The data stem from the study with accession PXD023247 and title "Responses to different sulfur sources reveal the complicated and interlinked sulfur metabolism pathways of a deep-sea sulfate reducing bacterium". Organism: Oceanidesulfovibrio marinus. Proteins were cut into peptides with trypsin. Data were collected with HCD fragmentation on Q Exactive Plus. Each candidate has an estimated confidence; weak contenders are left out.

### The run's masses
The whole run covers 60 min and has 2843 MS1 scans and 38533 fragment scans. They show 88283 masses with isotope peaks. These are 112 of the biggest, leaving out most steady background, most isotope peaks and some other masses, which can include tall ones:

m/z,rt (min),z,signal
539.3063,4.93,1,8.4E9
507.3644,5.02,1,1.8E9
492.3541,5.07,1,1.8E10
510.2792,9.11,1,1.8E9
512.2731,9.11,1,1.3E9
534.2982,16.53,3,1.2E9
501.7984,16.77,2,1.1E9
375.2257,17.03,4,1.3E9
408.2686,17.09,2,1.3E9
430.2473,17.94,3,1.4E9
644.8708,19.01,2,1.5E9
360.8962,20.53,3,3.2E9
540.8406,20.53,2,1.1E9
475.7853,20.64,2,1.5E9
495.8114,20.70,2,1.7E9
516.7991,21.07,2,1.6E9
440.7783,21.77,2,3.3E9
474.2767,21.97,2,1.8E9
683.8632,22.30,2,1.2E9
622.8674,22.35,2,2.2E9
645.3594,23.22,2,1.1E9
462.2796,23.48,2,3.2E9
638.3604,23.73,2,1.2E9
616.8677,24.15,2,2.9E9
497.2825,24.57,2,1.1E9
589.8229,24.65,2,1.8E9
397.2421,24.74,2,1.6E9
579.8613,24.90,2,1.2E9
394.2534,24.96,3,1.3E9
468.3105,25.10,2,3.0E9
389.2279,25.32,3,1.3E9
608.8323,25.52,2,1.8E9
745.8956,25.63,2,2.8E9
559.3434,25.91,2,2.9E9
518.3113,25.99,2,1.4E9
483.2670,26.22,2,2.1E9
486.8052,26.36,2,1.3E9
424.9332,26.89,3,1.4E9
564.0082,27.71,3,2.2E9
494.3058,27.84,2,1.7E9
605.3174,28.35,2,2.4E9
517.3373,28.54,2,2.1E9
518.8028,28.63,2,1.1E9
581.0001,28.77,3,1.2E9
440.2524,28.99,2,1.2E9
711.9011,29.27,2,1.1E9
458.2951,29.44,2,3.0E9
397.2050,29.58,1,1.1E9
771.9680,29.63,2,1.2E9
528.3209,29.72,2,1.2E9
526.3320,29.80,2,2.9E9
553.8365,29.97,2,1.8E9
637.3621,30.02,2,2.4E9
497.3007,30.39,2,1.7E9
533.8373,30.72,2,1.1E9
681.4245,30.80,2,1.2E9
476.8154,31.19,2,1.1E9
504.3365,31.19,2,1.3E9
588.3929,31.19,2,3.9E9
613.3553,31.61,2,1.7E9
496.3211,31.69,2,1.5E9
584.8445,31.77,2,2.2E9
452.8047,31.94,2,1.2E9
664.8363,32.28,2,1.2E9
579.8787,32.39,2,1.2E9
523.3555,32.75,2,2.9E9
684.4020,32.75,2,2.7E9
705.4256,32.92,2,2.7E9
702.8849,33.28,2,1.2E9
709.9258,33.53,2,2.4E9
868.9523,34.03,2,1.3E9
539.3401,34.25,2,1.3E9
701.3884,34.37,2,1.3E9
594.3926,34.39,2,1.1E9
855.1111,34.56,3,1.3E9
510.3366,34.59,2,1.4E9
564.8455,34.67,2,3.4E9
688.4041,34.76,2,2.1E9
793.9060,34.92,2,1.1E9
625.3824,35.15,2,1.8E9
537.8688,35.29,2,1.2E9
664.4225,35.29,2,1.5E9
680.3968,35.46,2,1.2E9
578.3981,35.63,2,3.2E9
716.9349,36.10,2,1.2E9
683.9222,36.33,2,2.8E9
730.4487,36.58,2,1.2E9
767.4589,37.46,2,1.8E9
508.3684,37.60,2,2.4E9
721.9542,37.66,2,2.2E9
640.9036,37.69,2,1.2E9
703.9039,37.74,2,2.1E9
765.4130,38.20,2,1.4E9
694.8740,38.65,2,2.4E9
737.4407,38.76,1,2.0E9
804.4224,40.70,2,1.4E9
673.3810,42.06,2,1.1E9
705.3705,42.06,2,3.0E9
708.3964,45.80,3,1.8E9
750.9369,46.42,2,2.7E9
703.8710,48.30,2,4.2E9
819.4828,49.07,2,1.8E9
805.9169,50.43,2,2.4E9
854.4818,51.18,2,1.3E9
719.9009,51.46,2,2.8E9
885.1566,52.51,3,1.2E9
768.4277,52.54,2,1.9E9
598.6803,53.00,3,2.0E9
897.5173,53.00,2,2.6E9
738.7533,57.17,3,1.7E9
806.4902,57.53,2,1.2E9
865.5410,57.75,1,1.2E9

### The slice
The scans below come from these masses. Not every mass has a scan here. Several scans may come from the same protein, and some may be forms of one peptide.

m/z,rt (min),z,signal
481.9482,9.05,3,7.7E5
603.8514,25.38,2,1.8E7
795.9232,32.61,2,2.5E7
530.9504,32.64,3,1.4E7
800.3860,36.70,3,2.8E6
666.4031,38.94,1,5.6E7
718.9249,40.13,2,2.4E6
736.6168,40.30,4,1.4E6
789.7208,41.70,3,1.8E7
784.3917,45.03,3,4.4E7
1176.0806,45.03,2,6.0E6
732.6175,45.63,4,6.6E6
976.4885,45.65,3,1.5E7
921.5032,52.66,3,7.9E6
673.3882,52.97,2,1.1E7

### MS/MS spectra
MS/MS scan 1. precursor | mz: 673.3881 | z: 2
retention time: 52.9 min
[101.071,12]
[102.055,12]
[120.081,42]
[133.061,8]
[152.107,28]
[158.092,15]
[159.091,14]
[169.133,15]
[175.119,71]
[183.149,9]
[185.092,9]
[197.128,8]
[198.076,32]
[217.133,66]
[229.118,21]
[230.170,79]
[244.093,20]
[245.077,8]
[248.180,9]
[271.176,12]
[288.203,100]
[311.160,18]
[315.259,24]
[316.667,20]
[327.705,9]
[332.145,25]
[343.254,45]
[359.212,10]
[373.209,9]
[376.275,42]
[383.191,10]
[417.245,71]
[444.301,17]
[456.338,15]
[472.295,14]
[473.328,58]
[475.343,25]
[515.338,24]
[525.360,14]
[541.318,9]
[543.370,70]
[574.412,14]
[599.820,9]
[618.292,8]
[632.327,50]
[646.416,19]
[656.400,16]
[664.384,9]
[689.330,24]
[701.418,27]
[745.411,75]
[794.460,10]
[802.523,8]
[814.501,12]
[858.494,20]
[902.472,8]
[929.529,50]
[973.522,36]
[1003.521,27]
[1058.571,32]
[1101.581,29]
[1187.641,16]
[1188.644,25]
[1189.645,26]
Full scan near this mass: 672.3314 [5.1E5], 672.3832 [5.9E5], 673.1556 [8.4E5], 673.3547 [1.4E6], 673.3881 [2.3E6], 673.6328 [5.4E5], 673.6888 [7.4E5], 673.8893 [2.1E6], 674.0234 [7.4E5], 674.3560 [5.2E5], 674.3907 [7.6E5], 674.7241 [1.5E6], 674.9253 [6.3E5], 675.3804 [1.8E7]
Candidates:
* [+229.1629]-LTAWIDELR (secure, 99%)
Source protein: Acyl-CoA dehydrogenase (E8L03_08910, A0ABX6NEM8)
Labelled peaks:
ion	m/z
y1 +R	175.119
y2 +L	288.203
y3 +E	417.245
y7	902.472
y8 +T	1003.521
b1 +[+229.1629]-L	343.254
b2 +T	444.301
b3 +A	515.338
b4 +W	701.418
b5 +I	814.501
b6 +D	929.529
b7 +E	1058.571
y1-NH3	158.092
y2-NH3	271.176
a1	315.259
precursor-H2O++	664.384
Imm-E	102.055
Imm-W	159.091
intact tag	230.170

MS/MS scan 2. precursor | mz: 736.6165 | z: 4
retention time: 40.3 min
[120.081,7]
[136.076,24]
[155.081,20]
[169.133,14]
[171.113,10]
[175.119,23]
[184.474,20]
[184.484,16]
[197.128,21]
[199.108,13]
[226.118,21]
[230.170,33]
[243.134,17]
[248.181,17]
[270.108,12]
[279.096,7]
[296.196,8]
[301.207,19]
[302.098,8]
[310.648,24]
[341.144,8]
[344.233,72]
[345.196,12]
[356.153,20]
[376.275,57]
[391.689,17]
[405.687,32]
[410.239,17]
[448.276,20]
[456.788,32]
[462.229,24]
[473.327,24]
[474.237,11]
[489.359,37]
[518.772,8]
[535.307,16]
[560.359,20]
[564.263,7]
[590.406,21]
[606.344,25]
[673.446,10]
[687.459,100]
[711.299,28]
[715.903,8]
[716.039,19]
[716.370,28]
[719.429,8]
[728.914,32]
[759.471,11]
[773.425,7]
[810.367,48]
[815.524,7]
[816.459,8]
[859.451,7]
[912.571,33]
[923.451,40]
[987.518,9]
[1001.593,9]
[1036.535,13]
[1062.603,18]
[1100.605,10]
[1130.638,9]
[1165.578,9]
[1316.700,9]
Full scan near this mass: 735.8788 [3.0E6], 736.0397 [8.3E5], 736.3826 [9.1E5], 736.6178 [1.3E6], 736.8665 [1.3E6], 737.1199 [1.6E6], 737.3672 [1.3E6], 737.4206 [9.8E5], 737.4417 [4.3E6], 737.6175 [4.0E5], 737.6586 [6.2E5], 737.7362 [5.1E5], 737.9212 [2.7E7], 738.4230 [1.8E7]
Candidates:
* [+229.1629]-SSC[+57.0215]M[+15.9949]VILEEGDEGTYDPGAPTLK[+229.1629] (secure, 99%)
Source protein: Acyl-CoA dehydrogenase (E8L03_08910, A0ABX6NEM8)
Labelled peaks:
ion	m/z
y1 +K[+229.1629]	376.275
y2 +L	489.359
y3 +T	590.406
y4 +P	687.459
y4++	344.233
y6 +GA	815.524
y7 +P	912.571
y7++	456.788
b3 +[+229.1629]-SSC[+57.0215]	564.263
b4 +M[+15.9949]	711.299
b5 +V	810.367
b6 +I	923.451
b7 +L	1036.535
b8 +E	1165.578
y7-NH3++	448.276
b6-CH4SO	859.451
int. PG	155.081
int. PT-CO	171.113
int. PT	199.108
int. PGA	226.118
int. LE	243.134
int. DPG	270.108
int. YD	279.096
int. EGD	302.098
int. DPGA	341.144
Imm-Y	136.076
intact tag	230.170

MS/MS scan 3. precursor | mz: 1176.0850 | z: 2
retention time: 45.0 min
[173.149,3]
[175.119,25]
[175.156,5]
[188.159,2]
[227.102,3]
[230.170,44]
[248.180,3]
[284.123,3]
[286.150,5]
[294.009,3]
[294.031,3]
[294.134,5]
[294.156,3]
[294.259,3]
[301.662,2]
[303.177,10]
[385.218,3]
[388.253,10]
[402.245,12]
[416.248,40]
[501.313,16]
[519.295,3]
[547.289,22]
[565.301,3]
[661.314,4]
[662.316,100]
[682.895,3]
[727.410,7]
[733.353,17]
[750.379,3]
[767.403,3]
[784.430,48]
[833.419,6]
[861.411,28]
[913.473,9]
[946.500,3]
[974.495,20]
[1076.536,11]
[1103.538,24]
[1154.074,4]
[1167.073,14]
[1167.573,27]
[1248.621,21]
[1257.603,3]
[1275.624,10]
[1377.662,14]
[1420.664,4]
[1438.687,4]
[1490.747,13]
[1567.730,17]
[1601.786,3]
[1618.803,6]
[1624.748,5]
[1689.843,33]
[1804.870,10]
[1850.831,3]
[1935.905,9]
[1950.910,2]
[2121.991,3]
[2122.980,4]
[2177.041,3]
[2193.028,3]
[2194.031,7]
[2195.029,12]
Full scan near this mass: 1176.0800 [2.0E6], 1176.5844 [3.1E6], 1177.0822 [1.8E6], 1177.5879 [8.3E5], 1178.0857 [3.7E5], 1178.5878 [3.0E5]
Candidates:
* [+229.1629]-WMDAQLEATYEGPEVVQR (secure, 99%)
Source protein: Acyl-CoA dehydrogenase (E8L03_08910, A0ABX6NEM8)
Labelled peaks:
ion	m/z
y1 +R	175.119
y2 +Q	303.177
y3 +V	402.245
y4 +V	501.313
y6 +PE	727.410
y7 +G	784.430
y8 +E	913.473
y9 +Y	1076.536
y11 +AT	1248.621
y12 +E	1377.662
y13 +L	1490.747
y14 +Q	1618.803
y15 +A	1689.843
y16 +D	1804.870
y17 +M	1935.905
b1 +[+229.1629]-W	416.248
b2 +M	547.289
b3 +D	662.316
b4 +A	733.353
b5 +Q	861.411
b6 +L	974.495
b7 +E	1103.538
b9 +AT	1275.624
b10 +Y	1438.687
b11 +E	1567.730
b12 +G	1624.748
b14 +PE	1850.831
b17 +VVQ	2177.041
y2-NH3	286.150
y3-NH3	385.218
y7-NH3	767.403
y14-NH3	1601.786
b9-H2O	1257.603
b10-H2O	1420.664
a1	388.253
a2	519.295
a5	833.419
a6	946.500
precursor-H2O++	1167.073
precursor-NH3++	1167.573
int. PE	227.102
int. EGP	284.123
intact tag	230.170

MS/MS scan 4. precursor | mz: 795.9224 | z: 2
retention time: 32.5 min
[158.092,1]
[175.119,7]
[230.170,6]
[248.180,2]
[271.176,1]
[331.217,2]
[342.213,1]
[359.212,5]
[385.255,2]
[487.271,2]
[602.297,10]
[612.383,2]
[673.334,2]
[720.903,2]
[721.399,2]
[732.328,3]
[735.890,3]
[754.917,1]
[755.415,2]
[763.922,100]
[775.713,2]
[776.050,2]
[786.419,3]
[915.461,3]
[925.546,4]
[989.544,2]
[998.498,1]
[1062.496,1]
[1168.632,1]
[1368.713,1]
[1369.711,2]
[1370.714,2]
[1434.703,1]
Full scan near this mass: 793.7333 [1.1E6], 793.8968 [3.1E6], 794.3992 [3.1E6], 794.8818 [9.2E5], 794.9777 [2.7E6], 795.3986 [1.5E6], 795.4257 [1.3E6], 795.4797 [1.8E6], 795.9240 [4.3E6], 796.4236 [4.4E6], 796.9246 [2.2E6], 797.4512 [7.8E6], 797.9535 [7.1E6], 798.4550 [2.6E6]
Candidates:
* [+229.1629]-EQDAIEM[+15.9949]IQLR (secure, 99%)
Source protein: Acyl-CoA dehydrogenase (E8L03_08910, A0ABX6NEM8)
Labelled peaks:
ion	m/z
y1 +R	175.119
y8	989.544
b1 +[+229.1629]-E	359.212
b2 +Q	487.271
b3 +D	602.297
b4 +A	673.334
b5 +I	786.419
b6 +E	915.461
b7 +M[+15.9949]	1062.496
y1-NH3	158.092
y2-NH3	271.176
y5-CH4SO	612.383
y8-CH4SO	925.546
y10-CH4SO	1168.632
b7-CH4SO	998.498
a1	331.217
precursor-CH4SO++	763.922
intact tag	230.170

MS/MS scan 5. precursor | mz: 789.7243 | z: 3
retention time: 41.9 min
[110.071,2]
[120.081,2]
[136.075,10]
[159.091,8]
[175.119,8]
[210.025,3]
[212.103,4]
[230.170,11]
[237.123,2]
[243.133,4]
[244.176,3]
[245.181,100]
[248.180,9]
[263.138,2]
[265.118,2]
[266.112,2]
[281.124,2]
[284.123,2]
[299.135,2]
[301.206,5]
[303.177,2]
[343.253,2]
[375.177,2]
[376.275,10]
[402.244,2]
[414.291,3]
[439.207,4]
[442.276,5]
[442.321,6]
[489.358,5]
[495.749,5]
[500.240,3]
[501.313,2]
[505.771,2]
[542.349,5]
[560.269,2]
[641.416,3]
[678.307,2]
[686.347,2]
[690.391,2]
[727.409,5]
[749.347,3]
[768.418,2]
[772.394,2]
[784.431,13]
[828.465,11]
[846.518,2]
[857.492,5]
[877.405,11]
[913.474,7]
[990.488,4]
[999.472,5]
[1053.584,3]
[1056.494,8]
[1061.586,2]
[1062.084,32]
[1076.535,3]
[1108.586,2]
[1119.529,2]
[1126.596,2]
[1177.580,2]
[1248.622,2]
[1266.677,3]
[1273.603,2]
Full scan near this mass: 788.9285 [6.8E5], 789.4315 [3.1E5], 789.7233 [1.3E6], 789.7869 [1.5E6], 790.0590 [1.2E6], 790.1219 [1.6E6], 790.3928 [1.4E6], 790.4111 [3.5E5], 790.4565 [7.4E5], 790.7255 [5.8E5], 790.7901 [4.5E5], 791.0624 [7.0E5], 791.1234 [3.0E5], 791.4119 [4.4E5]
Relative to scan 3, the neutral mass is about 16.00 Da heavier. Recurring here: that scan's y2, y3, y4, y6, y7, y8, y9 and y11. Shifted by that mass: that scan's b3 to 678.307, b4 to 749.347, b5 to 877.405, b6 to 990.488, b7 to 1119.529.
Candidates:
* [+229.1629]-WM[+15.9949]DAQLEATYEGPEVVQR (secure, 99%)
Source protein: Acyl-CoA dehydrogenase (E8L03_08910, A0ABX6NEM8)
Labelled peaks:
ion	m/z
y1 +R	175.119
y2 +Q	303.177
y3 +V	402.244
y4 +V	501.313
y6 +PE	727.409
y7 +G	784.431
y8 +E	913.474
y9 +Y	1076.535
y10 +T	1177.580
y11 +A	1248.622
b3 +[+229.1629]-WM[+15.9949]D	678.307
b4 +A	749.347
b5 +Q	877.405
b6 +L	990.488
b7 +E	1119.529
b9-H2O	1273.603
int. EGP-H2O	266.112
int. EGP	284.123
Imm-Y	136.075
Imm-W	159.091
intact tag	230.170

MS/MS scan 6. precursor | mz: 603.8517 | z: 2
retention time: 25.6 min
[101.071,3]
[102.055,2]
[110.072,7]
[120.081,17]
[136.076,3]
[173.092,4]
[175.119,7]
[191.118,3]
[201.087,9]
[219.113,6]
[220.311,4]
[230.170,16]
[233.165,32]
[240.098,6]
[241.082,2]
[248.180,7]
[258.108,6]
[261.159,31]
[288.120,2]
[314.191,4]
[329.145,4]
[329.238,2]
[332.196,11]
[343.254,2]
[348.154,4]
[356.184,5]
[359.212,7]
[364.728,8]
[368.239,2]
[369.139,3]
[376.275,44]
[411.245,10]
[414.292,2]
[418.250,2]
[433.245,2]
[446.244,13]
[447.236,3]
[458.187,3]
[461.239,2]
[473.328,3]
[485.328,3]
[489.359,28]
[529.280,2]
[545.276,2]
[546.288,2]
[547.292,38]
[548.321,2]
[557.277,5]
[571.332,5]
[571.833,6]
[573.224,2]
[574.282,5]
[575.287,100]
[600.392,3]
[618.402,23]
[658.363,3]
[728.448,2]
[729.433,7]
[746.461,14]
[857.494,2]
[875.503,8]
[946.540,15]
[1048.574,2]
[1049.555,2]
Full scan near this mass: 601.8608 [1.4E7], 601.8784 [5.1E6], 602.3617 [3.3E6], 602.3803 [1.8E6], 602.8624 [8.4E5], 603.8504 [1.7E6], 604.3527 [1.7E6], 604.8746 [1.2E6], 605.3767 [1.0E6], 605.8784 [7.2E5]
Candidates:
* IFAEQEIK[+229.1629] (secure, 99%)
Source protein: Acyl-CoA dehydrogenase (E8L03_08910, A0ABX6NEM8)
Labelled peaks:
ion	m/z
y1 +K[+229.1629]	376.275
y2 +I	489.359
y3 +E	618.402
y4 +Q	746.461
y5 +E	875.503
y6 +A	946.540
b2 +IF	261.159
b3 +A	332.196
b4 +E	461.239
y3-H2O	600.392
y4-H2O	728.448
y4-NH3	729.433
y4-H2O++	364.728
y5-H2O	857.494
a2	233.165
a4	433.245
int. AE-CO	173.092
int. FA-CO	191.118
int. AE	201.087
int. FA	219.113
int. EQ-H2O	240.098
int. EQ	258.108
int. AEQ	329.145
int. FAE	348.154
int. AEQE	458.187
Imm-Q	101.071
Imm-E	102.055
Imm-F	120.081
intact tag	230.170

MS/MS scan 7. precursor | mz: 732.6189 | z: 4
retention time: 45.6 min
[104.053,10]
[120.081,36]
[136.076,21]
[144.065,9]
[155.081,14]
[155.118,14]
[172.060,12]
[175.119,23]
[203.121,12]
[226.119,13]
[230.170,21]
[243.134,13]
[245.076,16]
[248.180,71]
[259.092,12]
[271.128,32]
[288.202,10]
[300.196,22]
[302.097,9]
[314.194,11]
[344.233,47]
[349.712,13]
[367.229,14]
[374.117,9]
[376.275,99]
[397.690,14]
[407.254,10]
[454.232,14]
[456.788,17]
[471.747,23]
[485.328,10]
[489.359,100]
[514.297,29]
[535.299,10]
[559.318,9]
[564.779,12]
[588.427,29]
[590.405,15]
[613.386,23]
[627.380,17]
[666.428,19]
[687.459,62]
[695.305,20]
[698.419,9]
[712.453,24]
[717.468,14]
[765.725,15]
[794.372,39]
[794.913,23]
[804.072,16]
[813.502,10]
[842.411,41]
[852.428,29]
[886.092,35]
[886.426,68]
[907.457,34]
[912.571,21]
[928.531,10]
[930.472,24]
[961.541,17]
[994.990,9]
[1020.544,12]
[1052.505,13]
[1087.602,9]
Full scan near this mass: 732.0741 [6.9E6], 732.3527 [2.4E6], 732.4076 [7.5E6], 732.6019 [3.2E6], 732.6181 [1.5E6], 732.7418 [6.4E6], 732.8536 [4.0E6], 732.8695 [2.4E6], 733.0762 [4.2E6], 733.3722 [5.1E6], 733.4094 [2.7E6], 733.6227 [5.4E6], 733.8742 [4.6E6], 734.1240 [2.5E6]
Against scan 2, the neutral mass is about 15.99 Da lighter. The peaks in common include that scan's y1, y2, y3, y4, y4++, y7 and y7++. Moved by the same mass: scan 2's b4 to 695.305, b5 to 794.372, b6 to 907.457, b7 to 1020.544.
Candidates:
* [+229.1629]-SSC[+57.0215]MVILEEGDEGTYDPGAPTLK[+229.1629] (probable, 90%)
Source protein: Acyl-CoA dehydrogenase (E8L03_08910, A0ABX6NEM8)
Labelled peaks:
ion	m/z
y1 +K[+229.1629]	376.275
y2 +L	489.359
y3 +T	590.405
y4 +P	687.459
y4++	344.233
y7 +PGA	912.571
y7++	456.788
y8++ +D	514.297
b4	695.305
b5 +V	794.372
b6 +I	907.457
b7 +L	1020.544
int. PGA	226.119
int. EGD	302.097
Imm-M	104.053
Imm-Y	136.076
intact tag	230.170

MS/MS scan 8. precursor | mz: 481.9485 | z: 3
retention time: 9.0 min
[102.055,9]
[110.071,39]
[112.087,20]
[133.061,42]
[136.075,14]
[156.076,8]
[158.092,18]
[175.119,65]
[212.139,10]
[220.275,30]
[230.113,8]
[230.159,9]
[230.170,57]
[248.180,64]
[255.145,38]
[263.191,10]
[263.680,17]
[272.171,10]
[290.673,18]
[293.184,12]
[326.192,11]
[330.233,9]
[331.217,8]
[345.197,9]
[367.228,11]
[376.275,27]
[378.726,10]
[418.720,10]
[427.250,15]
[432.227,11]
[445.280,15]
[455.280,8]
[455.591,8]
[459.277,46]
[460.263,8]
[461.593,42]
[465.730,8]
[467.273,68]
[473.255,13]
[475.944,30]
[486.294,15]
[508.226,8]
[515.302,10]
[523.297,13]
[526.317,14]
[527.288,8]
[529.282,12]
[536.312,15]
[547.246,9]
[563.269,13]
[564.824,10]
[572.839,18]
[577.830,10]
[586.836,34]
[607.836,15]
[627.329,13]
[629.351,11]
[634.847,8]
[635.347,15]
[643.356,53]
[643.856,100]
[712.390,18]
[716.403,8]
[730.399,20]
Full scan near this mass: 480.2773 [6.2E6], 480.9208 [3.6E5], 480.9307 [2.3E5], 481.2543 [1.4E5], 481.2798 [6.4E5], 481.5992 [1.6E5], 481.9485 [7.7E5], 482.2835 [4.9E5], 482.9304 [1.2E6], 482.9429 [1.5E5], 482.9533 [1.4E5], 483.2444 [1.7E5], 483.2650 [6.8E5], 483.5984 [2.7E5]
Candidates:
* [+229.1629]-GGESK[+229.1629]PGTPR (uncertain, 50%)
* anything else (uncertain, 50%)
Source protein: Acyl-CoA dehydrogenase (E8L03_08910, A0ABX6NEM8), if the peptide is right
Labelled peaks:
ion	m/z
y1 +R	175.119
y2 +P	272.171
y5 +PGT	527.288
y7++ +SK[+229.1629]	486.294
b3 +[+229.1629]-GGE	473.255
b5++ +SK[+229.1629]	459.277
b7++ +PG	536.312
b8++ +T	586.836
y1-NH3	158.092
y2-NH3	255.145
b8-H2O++	577.830
precursor-H2O+++	475.944
Imm-E	102.055
Imm-R-NH3	112.087
intact tag	230.170

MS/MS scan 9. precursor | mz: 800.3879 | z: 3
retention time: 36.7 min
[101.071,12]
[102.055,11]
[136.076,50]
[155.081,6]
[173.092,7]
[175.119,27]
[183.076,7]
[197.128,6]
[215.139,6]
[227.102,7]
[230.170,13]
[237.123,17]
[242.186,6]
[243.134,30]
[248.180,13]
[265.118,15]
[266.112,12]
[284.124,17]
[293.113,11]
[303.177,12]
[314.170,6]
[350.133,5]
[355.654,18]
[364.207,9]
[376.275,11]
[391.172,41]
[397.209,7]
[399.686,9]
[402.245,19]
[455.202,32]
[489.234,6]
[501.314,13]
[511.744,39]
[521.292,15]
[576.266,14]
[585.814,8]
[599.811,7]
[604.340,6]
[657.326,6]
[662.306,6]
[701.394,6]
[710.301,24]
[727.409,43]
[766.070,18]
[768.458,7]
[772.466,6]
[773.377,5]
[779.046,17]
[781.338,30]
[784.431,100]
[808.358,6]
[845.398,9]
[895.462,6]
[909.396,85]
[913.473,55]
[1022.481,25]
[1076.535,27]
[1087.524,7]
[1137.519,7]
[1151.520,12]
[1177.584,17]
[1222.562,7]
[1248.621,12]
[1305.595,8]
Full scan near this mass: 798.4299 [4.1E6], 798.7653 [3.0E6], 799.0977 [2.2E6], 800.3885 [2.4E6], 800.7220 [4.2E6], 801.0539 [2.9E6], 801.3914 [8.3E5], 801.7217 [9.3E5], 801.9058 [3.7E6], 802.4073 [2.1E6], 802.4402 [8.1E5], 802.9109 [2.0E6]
Compared with scan 5, this peptide measures about 31.99 Da heavier. The peaks in common include that scan's y3, y4, y6, y7, y8, y9, y10 and y11. Moved by the same mass: scan 5's b3 to 710.301, b4 to 781.338, b5 to 909.396, b6 to 1022.481, b7 to 1151.520.
Candidates:
* [+229.1629]-W[+31.9898]M[+15.9949]DAQLEATYEGPEVVQR (probable, 90%)
Source protein: Acyl-CoA dehydrogenase (E8L03_08910, A0ABX6NEM8)
Labelled peaks:
ion	m/z
y1 +R	175.119
y2 +Q	303.177
y3 +V	402.245
y4 +V	501.314
y6 +PE	727.409
y6++	364.207
y7 +G	784.431
y8 +E	913.473
y9 +Y	1076.535
y10 +T	1177.584
y11 +A	1248.621
b3 +[+229.1629]-W[+31.9898]M[+15.9949]D	710.301
b4 +A	781.338
b5 +Q	909.396
b6 +L	1022.481
b7 +E	1151.520
b8 +A	1222.562
y8-H2O	895.462
b5-CH4SO	845.398
b7-CH4SO	1087.524
b9-H2O	1305.595
precursor-CH4SO+++	779.046
int. GP	155.081
int. AT	173.092
int. LE-CO	215.139
int. PE	227.102
int. TY-CO	237.123
int. LE	243.134
int. TY	265.118
int. EGP-H2O	266.112
int. EGP	284.124
int. YE	293.113
int. LEA	314.170
int. YEG	350.133
Imm-Q	101.071
Imm-E	102.055
Imm-Y	136.076
intact tag	230.170

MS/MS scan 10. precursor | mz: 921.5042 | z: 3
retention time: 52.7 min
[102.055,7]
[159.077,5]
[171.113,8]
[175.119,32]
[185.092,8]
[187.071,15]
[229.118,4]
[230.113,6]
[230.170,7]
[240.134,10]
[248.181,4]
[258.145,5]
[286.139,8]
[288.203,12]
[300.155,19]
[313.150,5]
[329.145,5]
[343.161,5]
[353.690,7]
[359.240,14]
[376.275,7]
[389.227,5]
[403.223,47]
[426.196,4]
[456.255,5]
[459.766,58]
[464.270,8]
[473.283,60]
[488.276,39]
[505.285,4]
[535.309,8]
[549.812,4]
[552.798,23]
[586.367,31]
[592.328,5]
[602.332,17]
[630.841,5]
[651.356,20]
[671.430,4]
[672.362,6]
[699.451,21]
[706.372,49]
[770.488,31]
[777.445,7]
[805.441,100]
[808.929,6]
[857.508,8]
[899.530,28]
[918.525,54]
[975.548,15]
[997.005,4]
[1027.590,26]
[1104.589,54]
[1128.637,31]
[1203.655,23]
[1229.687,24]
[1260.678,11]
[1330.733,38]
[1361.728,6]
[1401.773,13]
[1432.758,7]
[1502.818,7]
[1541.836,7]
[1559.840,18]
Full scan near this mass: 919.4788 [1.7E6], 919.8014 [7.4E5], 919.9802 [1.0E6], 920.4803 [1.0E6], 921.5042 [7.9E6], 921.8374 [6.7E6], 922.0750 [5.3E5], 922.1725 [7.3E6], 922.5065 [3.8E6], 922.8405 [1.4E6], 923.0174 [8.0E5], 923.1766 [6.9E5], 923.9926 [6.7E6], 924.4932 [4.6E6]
Candidates:
* [+229.1629]-ISRC[+57.0215]ASGK[+229.1629]PGVVVFENSFHGR (outside chance, 20%)
* [+229.1629]-Q[+0.9840]LALSMTGPVFAAQLTAWIDELR as its M+1 isotope (outside chance, 20%)
* [+229.1629]-QLALSMTGPVFAAQLTAWIDELR as its M+2 isotope (outside chance, 15%)
* anything else (uncertain, 45%)
Labelled peaks (best match):
ion	m/z
y1 +R	175.119
b11-H2O++	777.445
Imm-E	102.055
intact tag	230.170

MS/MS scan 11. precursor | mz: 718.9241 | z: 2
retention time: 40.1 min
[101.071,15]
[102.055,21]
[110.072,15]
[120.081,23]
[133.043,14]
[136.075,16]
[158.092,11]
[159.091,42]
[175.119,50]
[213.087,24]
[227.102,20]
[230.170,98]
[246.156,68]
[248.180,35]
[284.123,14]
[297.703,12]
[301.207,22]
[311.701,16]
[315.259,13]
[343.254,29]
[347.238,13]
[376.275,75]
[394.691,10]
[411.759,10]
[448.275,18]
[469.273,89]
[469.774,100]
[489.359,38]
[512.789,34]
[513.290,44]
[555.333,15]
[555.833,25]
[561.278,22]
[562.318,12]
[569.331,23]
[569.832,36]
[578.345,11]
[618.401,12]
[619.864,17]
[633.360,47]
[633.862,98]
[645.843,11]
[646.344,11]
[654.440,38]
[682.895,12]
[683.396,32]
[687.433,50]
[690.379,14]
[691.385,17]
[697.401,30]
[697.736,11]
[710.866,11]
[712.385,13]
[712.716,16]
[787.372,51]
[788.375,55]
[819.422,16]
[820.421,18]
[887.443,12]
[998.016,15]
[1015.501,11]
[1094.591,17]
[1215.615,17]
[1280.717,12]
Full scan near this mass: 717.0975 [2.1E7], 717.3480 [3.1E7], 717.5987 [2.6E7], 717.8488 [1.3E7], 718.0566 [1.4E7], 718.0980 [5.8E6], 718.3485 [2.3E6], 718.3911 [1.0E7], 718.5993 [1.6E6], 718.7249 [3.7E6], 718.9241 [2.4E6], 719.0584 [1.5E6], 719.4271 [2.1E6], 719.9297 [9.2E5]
Candidates: no confident match

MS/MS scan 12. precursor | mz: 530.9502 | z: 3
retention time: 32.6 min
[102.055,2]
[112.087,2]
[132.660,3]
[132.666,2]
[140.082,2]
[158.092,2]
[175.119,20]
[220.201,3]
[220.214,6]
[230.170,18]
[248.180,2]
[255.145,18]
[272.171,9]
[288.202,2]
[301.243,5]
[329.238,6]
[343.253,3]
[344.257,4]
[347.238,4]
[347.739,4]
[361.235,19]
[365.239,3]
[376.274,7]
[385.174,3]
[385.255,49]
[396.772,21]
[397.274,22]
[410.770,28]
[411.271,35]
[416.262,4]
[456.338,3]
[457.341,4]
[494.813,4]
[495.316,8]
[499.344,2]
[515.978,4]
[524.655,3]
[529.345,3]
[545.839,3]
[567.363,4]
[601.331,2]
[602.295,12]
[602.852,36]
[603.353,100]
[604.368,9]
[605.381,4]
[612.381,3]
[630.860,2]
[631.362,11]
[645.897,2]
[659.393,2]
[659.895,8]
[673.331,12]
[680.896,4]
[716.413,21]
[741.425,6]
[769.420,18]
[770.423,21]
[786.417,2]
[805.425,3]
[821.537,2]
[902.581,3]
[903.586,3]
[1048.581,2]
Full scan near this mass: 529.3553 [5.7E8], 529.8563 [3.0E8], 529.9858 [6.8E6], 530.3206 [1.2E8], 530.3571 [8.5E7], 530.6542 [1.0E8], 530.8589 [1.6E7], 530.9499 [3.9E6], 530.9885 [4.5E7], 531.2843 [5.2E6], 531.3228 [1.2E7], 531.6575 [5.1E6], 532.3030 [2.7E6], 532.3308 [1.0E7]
Same neutral mass as scan 4, at another charge and at about the same time. Shared peaks include that scan's b3, b4, b5 and y1.
Candidates:
* [+229.1629]-EQDAIEM[+15.9949]IQLR (probable, 90%)
Source protein: Acyl-CoA dehydrogenase (E8L03_08910, A0ABX6NEM8)
Labelled peaks:
ion	m/z
y1 +R	175.119
y2 +L	288.202
y3 +Q	416.262
y4 +I	529.345
y6 +EM[+15.9949]	805.425
b3 +[+229.1629]-EQD	602.295
b4 +A	673.331
b5 +I	786.417
y1-NH3	158.092
y5-CH4SO	612.381
y6-CH4SO	741.425
Imm-E	102.055
Imm-R-NH3	112.087
intact tag	230.170

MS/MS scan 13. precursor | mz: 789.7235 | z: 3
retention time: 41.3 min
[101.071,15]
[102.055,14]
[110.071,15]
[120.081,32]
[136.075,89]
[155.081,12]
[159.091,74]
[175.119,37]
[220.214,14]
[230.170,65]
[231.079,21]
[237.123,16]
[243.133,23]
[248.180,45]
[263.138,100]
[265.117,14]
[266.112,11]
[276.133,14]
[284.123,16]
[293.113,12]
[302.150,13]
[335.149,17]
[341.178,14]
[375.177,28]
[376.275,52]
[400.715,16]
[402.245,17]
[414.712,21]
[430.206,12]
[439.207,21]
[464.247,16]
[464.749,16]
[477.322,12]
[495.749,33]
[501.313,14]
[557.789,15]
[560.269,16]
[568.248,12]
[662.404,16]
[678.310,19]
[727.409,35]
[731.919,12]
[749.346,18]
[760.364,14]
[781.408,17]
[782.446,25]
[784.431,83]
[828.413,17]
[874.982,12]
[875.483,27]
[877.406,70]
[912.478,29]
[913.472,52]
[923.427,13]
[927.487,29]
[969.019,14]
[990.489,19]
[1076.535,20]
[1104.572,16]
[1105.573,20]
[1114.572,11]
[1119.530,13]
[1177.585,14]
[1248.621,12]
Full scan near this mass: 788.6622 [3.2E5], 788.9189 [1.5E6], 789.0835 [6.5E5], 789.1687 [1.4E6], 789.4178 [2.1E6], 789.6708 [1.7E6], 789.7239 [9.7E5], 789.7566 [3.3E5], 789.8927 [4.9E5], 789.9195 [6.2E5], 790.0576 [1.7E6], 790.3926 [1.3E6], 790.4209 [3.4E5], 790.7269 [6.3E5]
Same precursor as scan 5. Recurring here: scan 5's y3, y4, y6, y7, y8, y9, y10 and y11.
Candidates:
* [+229.1629]-WM[+15.9949]DAQLEATYEGPEVVQR (secure, 99%)
Source protein: Acyl-CoA dehydrogenase (E8L03_08910, A0ABX6NEM8)
Labelled peaks:
ion	m/z
y1 +R	175.119
y3 +VQ	402.245
y4 +V	501.313
y6 +PE	727.409
y7 +G	784.431
y8 +E	913.472
y9 +Y	1076.535
y10 +T	1177.585
y11 +A	1248.621
b3 +[+229.1629]-WM[+15.9949]D	678.310
b4 +A	749.346
b5 +Q	877.406
b6 +L	990.489
b7 +E	1119.530
int. EGP-H2O	266.112
int. EGP	284.123
Imm-Q	101.071
Imm-E	102.055
Imm-Y	136.075
Imm-W	159.091
intact tag	230.170

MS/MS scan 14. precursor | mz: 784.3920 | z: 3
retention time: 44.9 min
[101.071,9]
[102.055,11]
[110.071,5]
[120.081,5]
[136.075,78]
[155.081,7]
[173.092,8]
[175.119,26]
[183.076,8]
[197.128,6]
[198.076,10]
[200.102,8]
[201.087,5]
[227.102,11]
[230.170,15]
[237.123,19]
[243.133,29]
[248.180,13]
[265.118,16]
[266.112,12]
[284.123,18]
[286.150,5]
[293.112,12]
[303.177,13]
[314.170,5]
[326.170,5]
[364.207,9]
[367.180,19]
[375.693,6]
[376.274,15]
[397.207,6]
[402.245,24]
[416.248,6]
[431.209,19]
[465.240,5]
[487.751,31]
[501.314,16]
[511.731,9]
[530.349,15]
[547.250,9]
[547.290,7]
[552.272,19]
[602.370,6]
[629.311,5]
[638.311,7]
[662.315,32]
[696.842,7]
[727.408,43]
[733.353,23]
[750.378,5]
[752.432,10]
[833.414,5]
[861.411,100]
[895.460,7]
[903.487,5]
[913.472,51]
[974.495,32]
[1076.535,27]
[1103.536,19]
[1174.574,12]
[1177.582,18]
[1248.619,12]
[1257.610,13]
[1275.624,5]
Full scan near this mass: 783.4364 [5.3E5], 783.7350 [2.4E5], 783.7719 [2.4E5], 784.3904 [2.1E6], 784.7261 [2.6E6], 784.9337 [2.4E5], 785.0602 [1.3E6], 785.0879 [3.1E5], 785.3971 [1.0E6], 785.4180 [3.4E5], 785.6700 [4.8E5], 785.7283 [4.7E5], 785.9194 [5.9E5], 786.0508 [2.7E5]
Same neutral mass as scan 3, at another charge and at about the same time. Recurring here: scan 3's y1, y2, y3, y4, y6, y8, y9 and y11.
Candidates:
* [+229.1629]-WMDAQLEATYEGPEVVQR (secure, 99%)
Source protein: Acyl-CoA dehydrogenase (E8L03_08910, A0ABX6NEM8)
Labelled peaks:
ion	m/z
y1 +R	175.119
y2 +Q	303.177
y3 +V	402.245
y4 +V	501.314
y6 +PE	727.408
y6++	364.207
y8 +EG	913.472
y9 +Y	1076.535
y10 +T	1177.582
y11 +A	1248.619
b1 +[+229.1629]-W	416.248
b2 +M	547.290
b3 +D	662.315
b4 +A	733.353
b5 +Q	861.411
b6 +L	974.495
b7 +E	1103.536
b8 +A	1174.574
b9 +T	1275.624
y2-NH3	286.150
y8-H2O	895.460
b9-H2O	1257.610
a5	833.414
int. GP	155.081
int. AT	173.092
int. EA-H2O	183.076
int. AQ	200.102
int. EA	201.087
int. PE	227.102
int. TY-CO	237.123
int. LE	243.133
int. TY	265.118
int. EGP-H2O	266.112
int. EGP	284.123
int. YE	293.112
int. LEA	314.170
int. PEV	326.170
Imm-Q	101.071
Imm-E	102.055
Imm-Y	136.075
intact tag	230.170

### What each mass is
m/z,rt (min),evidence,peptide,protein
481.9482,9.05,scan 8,[+229.1629]-GGESK[+229.1629]PGTPR (uncertain),"Acyl-CoA dehydrogenase (A0ABX6NEM8), if the peptide is right"
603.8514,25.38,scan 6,IFAEQEIK[+229.1629],Acyl-CoA dehydrogenase (A0ABX6NEM8)
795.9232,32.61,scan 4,[+229.1629]-EQDAIEM[+15.9949]IQLR,Acyl-CoA dehydrogenase (A0ABX6NEM8)
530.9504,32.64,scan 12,[+229.1629]-EQDAIEM[+15.9949]IQLR,Acyl-CoA dehydrogenase (A0ABX6NEM8)
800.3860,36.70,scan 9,[+229.1629]-W[+31.9898]M[+15.9949]DAQLEATYEGPEVVQR,Acyl-CoA dehydrogenase (A0ABX6NEM8)
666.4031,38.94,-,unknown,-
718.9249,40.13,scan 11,unknown,-
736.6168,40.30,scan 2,[+229.1629]-SSC[+57.0215]M[+15.9949]VILEEGDEGTYDPGAPTLK[+229.1629],Acyl-CoA dehydrogenase (A0ABX6NEM8)
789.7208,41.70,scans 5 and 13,[+229.1629]-WM[+15.9949]DAQLEATYEGPEVVQR,Acyl-CoA dehydrogenase (A0ABX6NEM8)
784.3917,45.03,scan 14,[+229.1629]-WMDAQLEATYEGPEVVQR,Acyl-CoA dehydrogenase (A0ABX6NEM8)
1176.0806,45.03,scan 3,[+229.1629]-WMDAQLEATYEGPEVVQR,Acyl-CoA dehydrogenase (A0ABX6NEM8)
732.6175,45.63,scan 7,[+229.1629]-SSC[+57.0215]MVILEEGDEGTYDPGAPTLK[+229.1629],Acyl-CoA dehydrogenase (A0ABX6NEM8)
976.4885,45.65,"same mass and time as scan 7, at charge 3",[+229.1629]-SSC[+57.0215]MVILEEGDEGTYDPGAPTLK[+229.1629],Acyl-CoA dehydrogenase (A0ABX6NEM8)
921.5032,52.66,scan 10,[+229.1629]-ISRC[+57.0215]ASGK[+229.1629]PGVVVFENSFHGR (only a guess),-
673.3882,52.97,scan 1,[+229.1629]-LTAWIDELR,Acyl-CoA dehydrogenase (A0ABX6NEM8)

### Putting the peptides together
- Scans 1, 2, 3, 4, 5, 6, 7, 9, 12, 13 and 14: 5 peptides of Acyl-CoA dehydrogenase (E8L03_08910, A0ABX6NEM8). These scans cover residues 215-237, 374-381, 394-404, 477-494 and 510-518 of its 700 residues. Scan 8 may belong here too.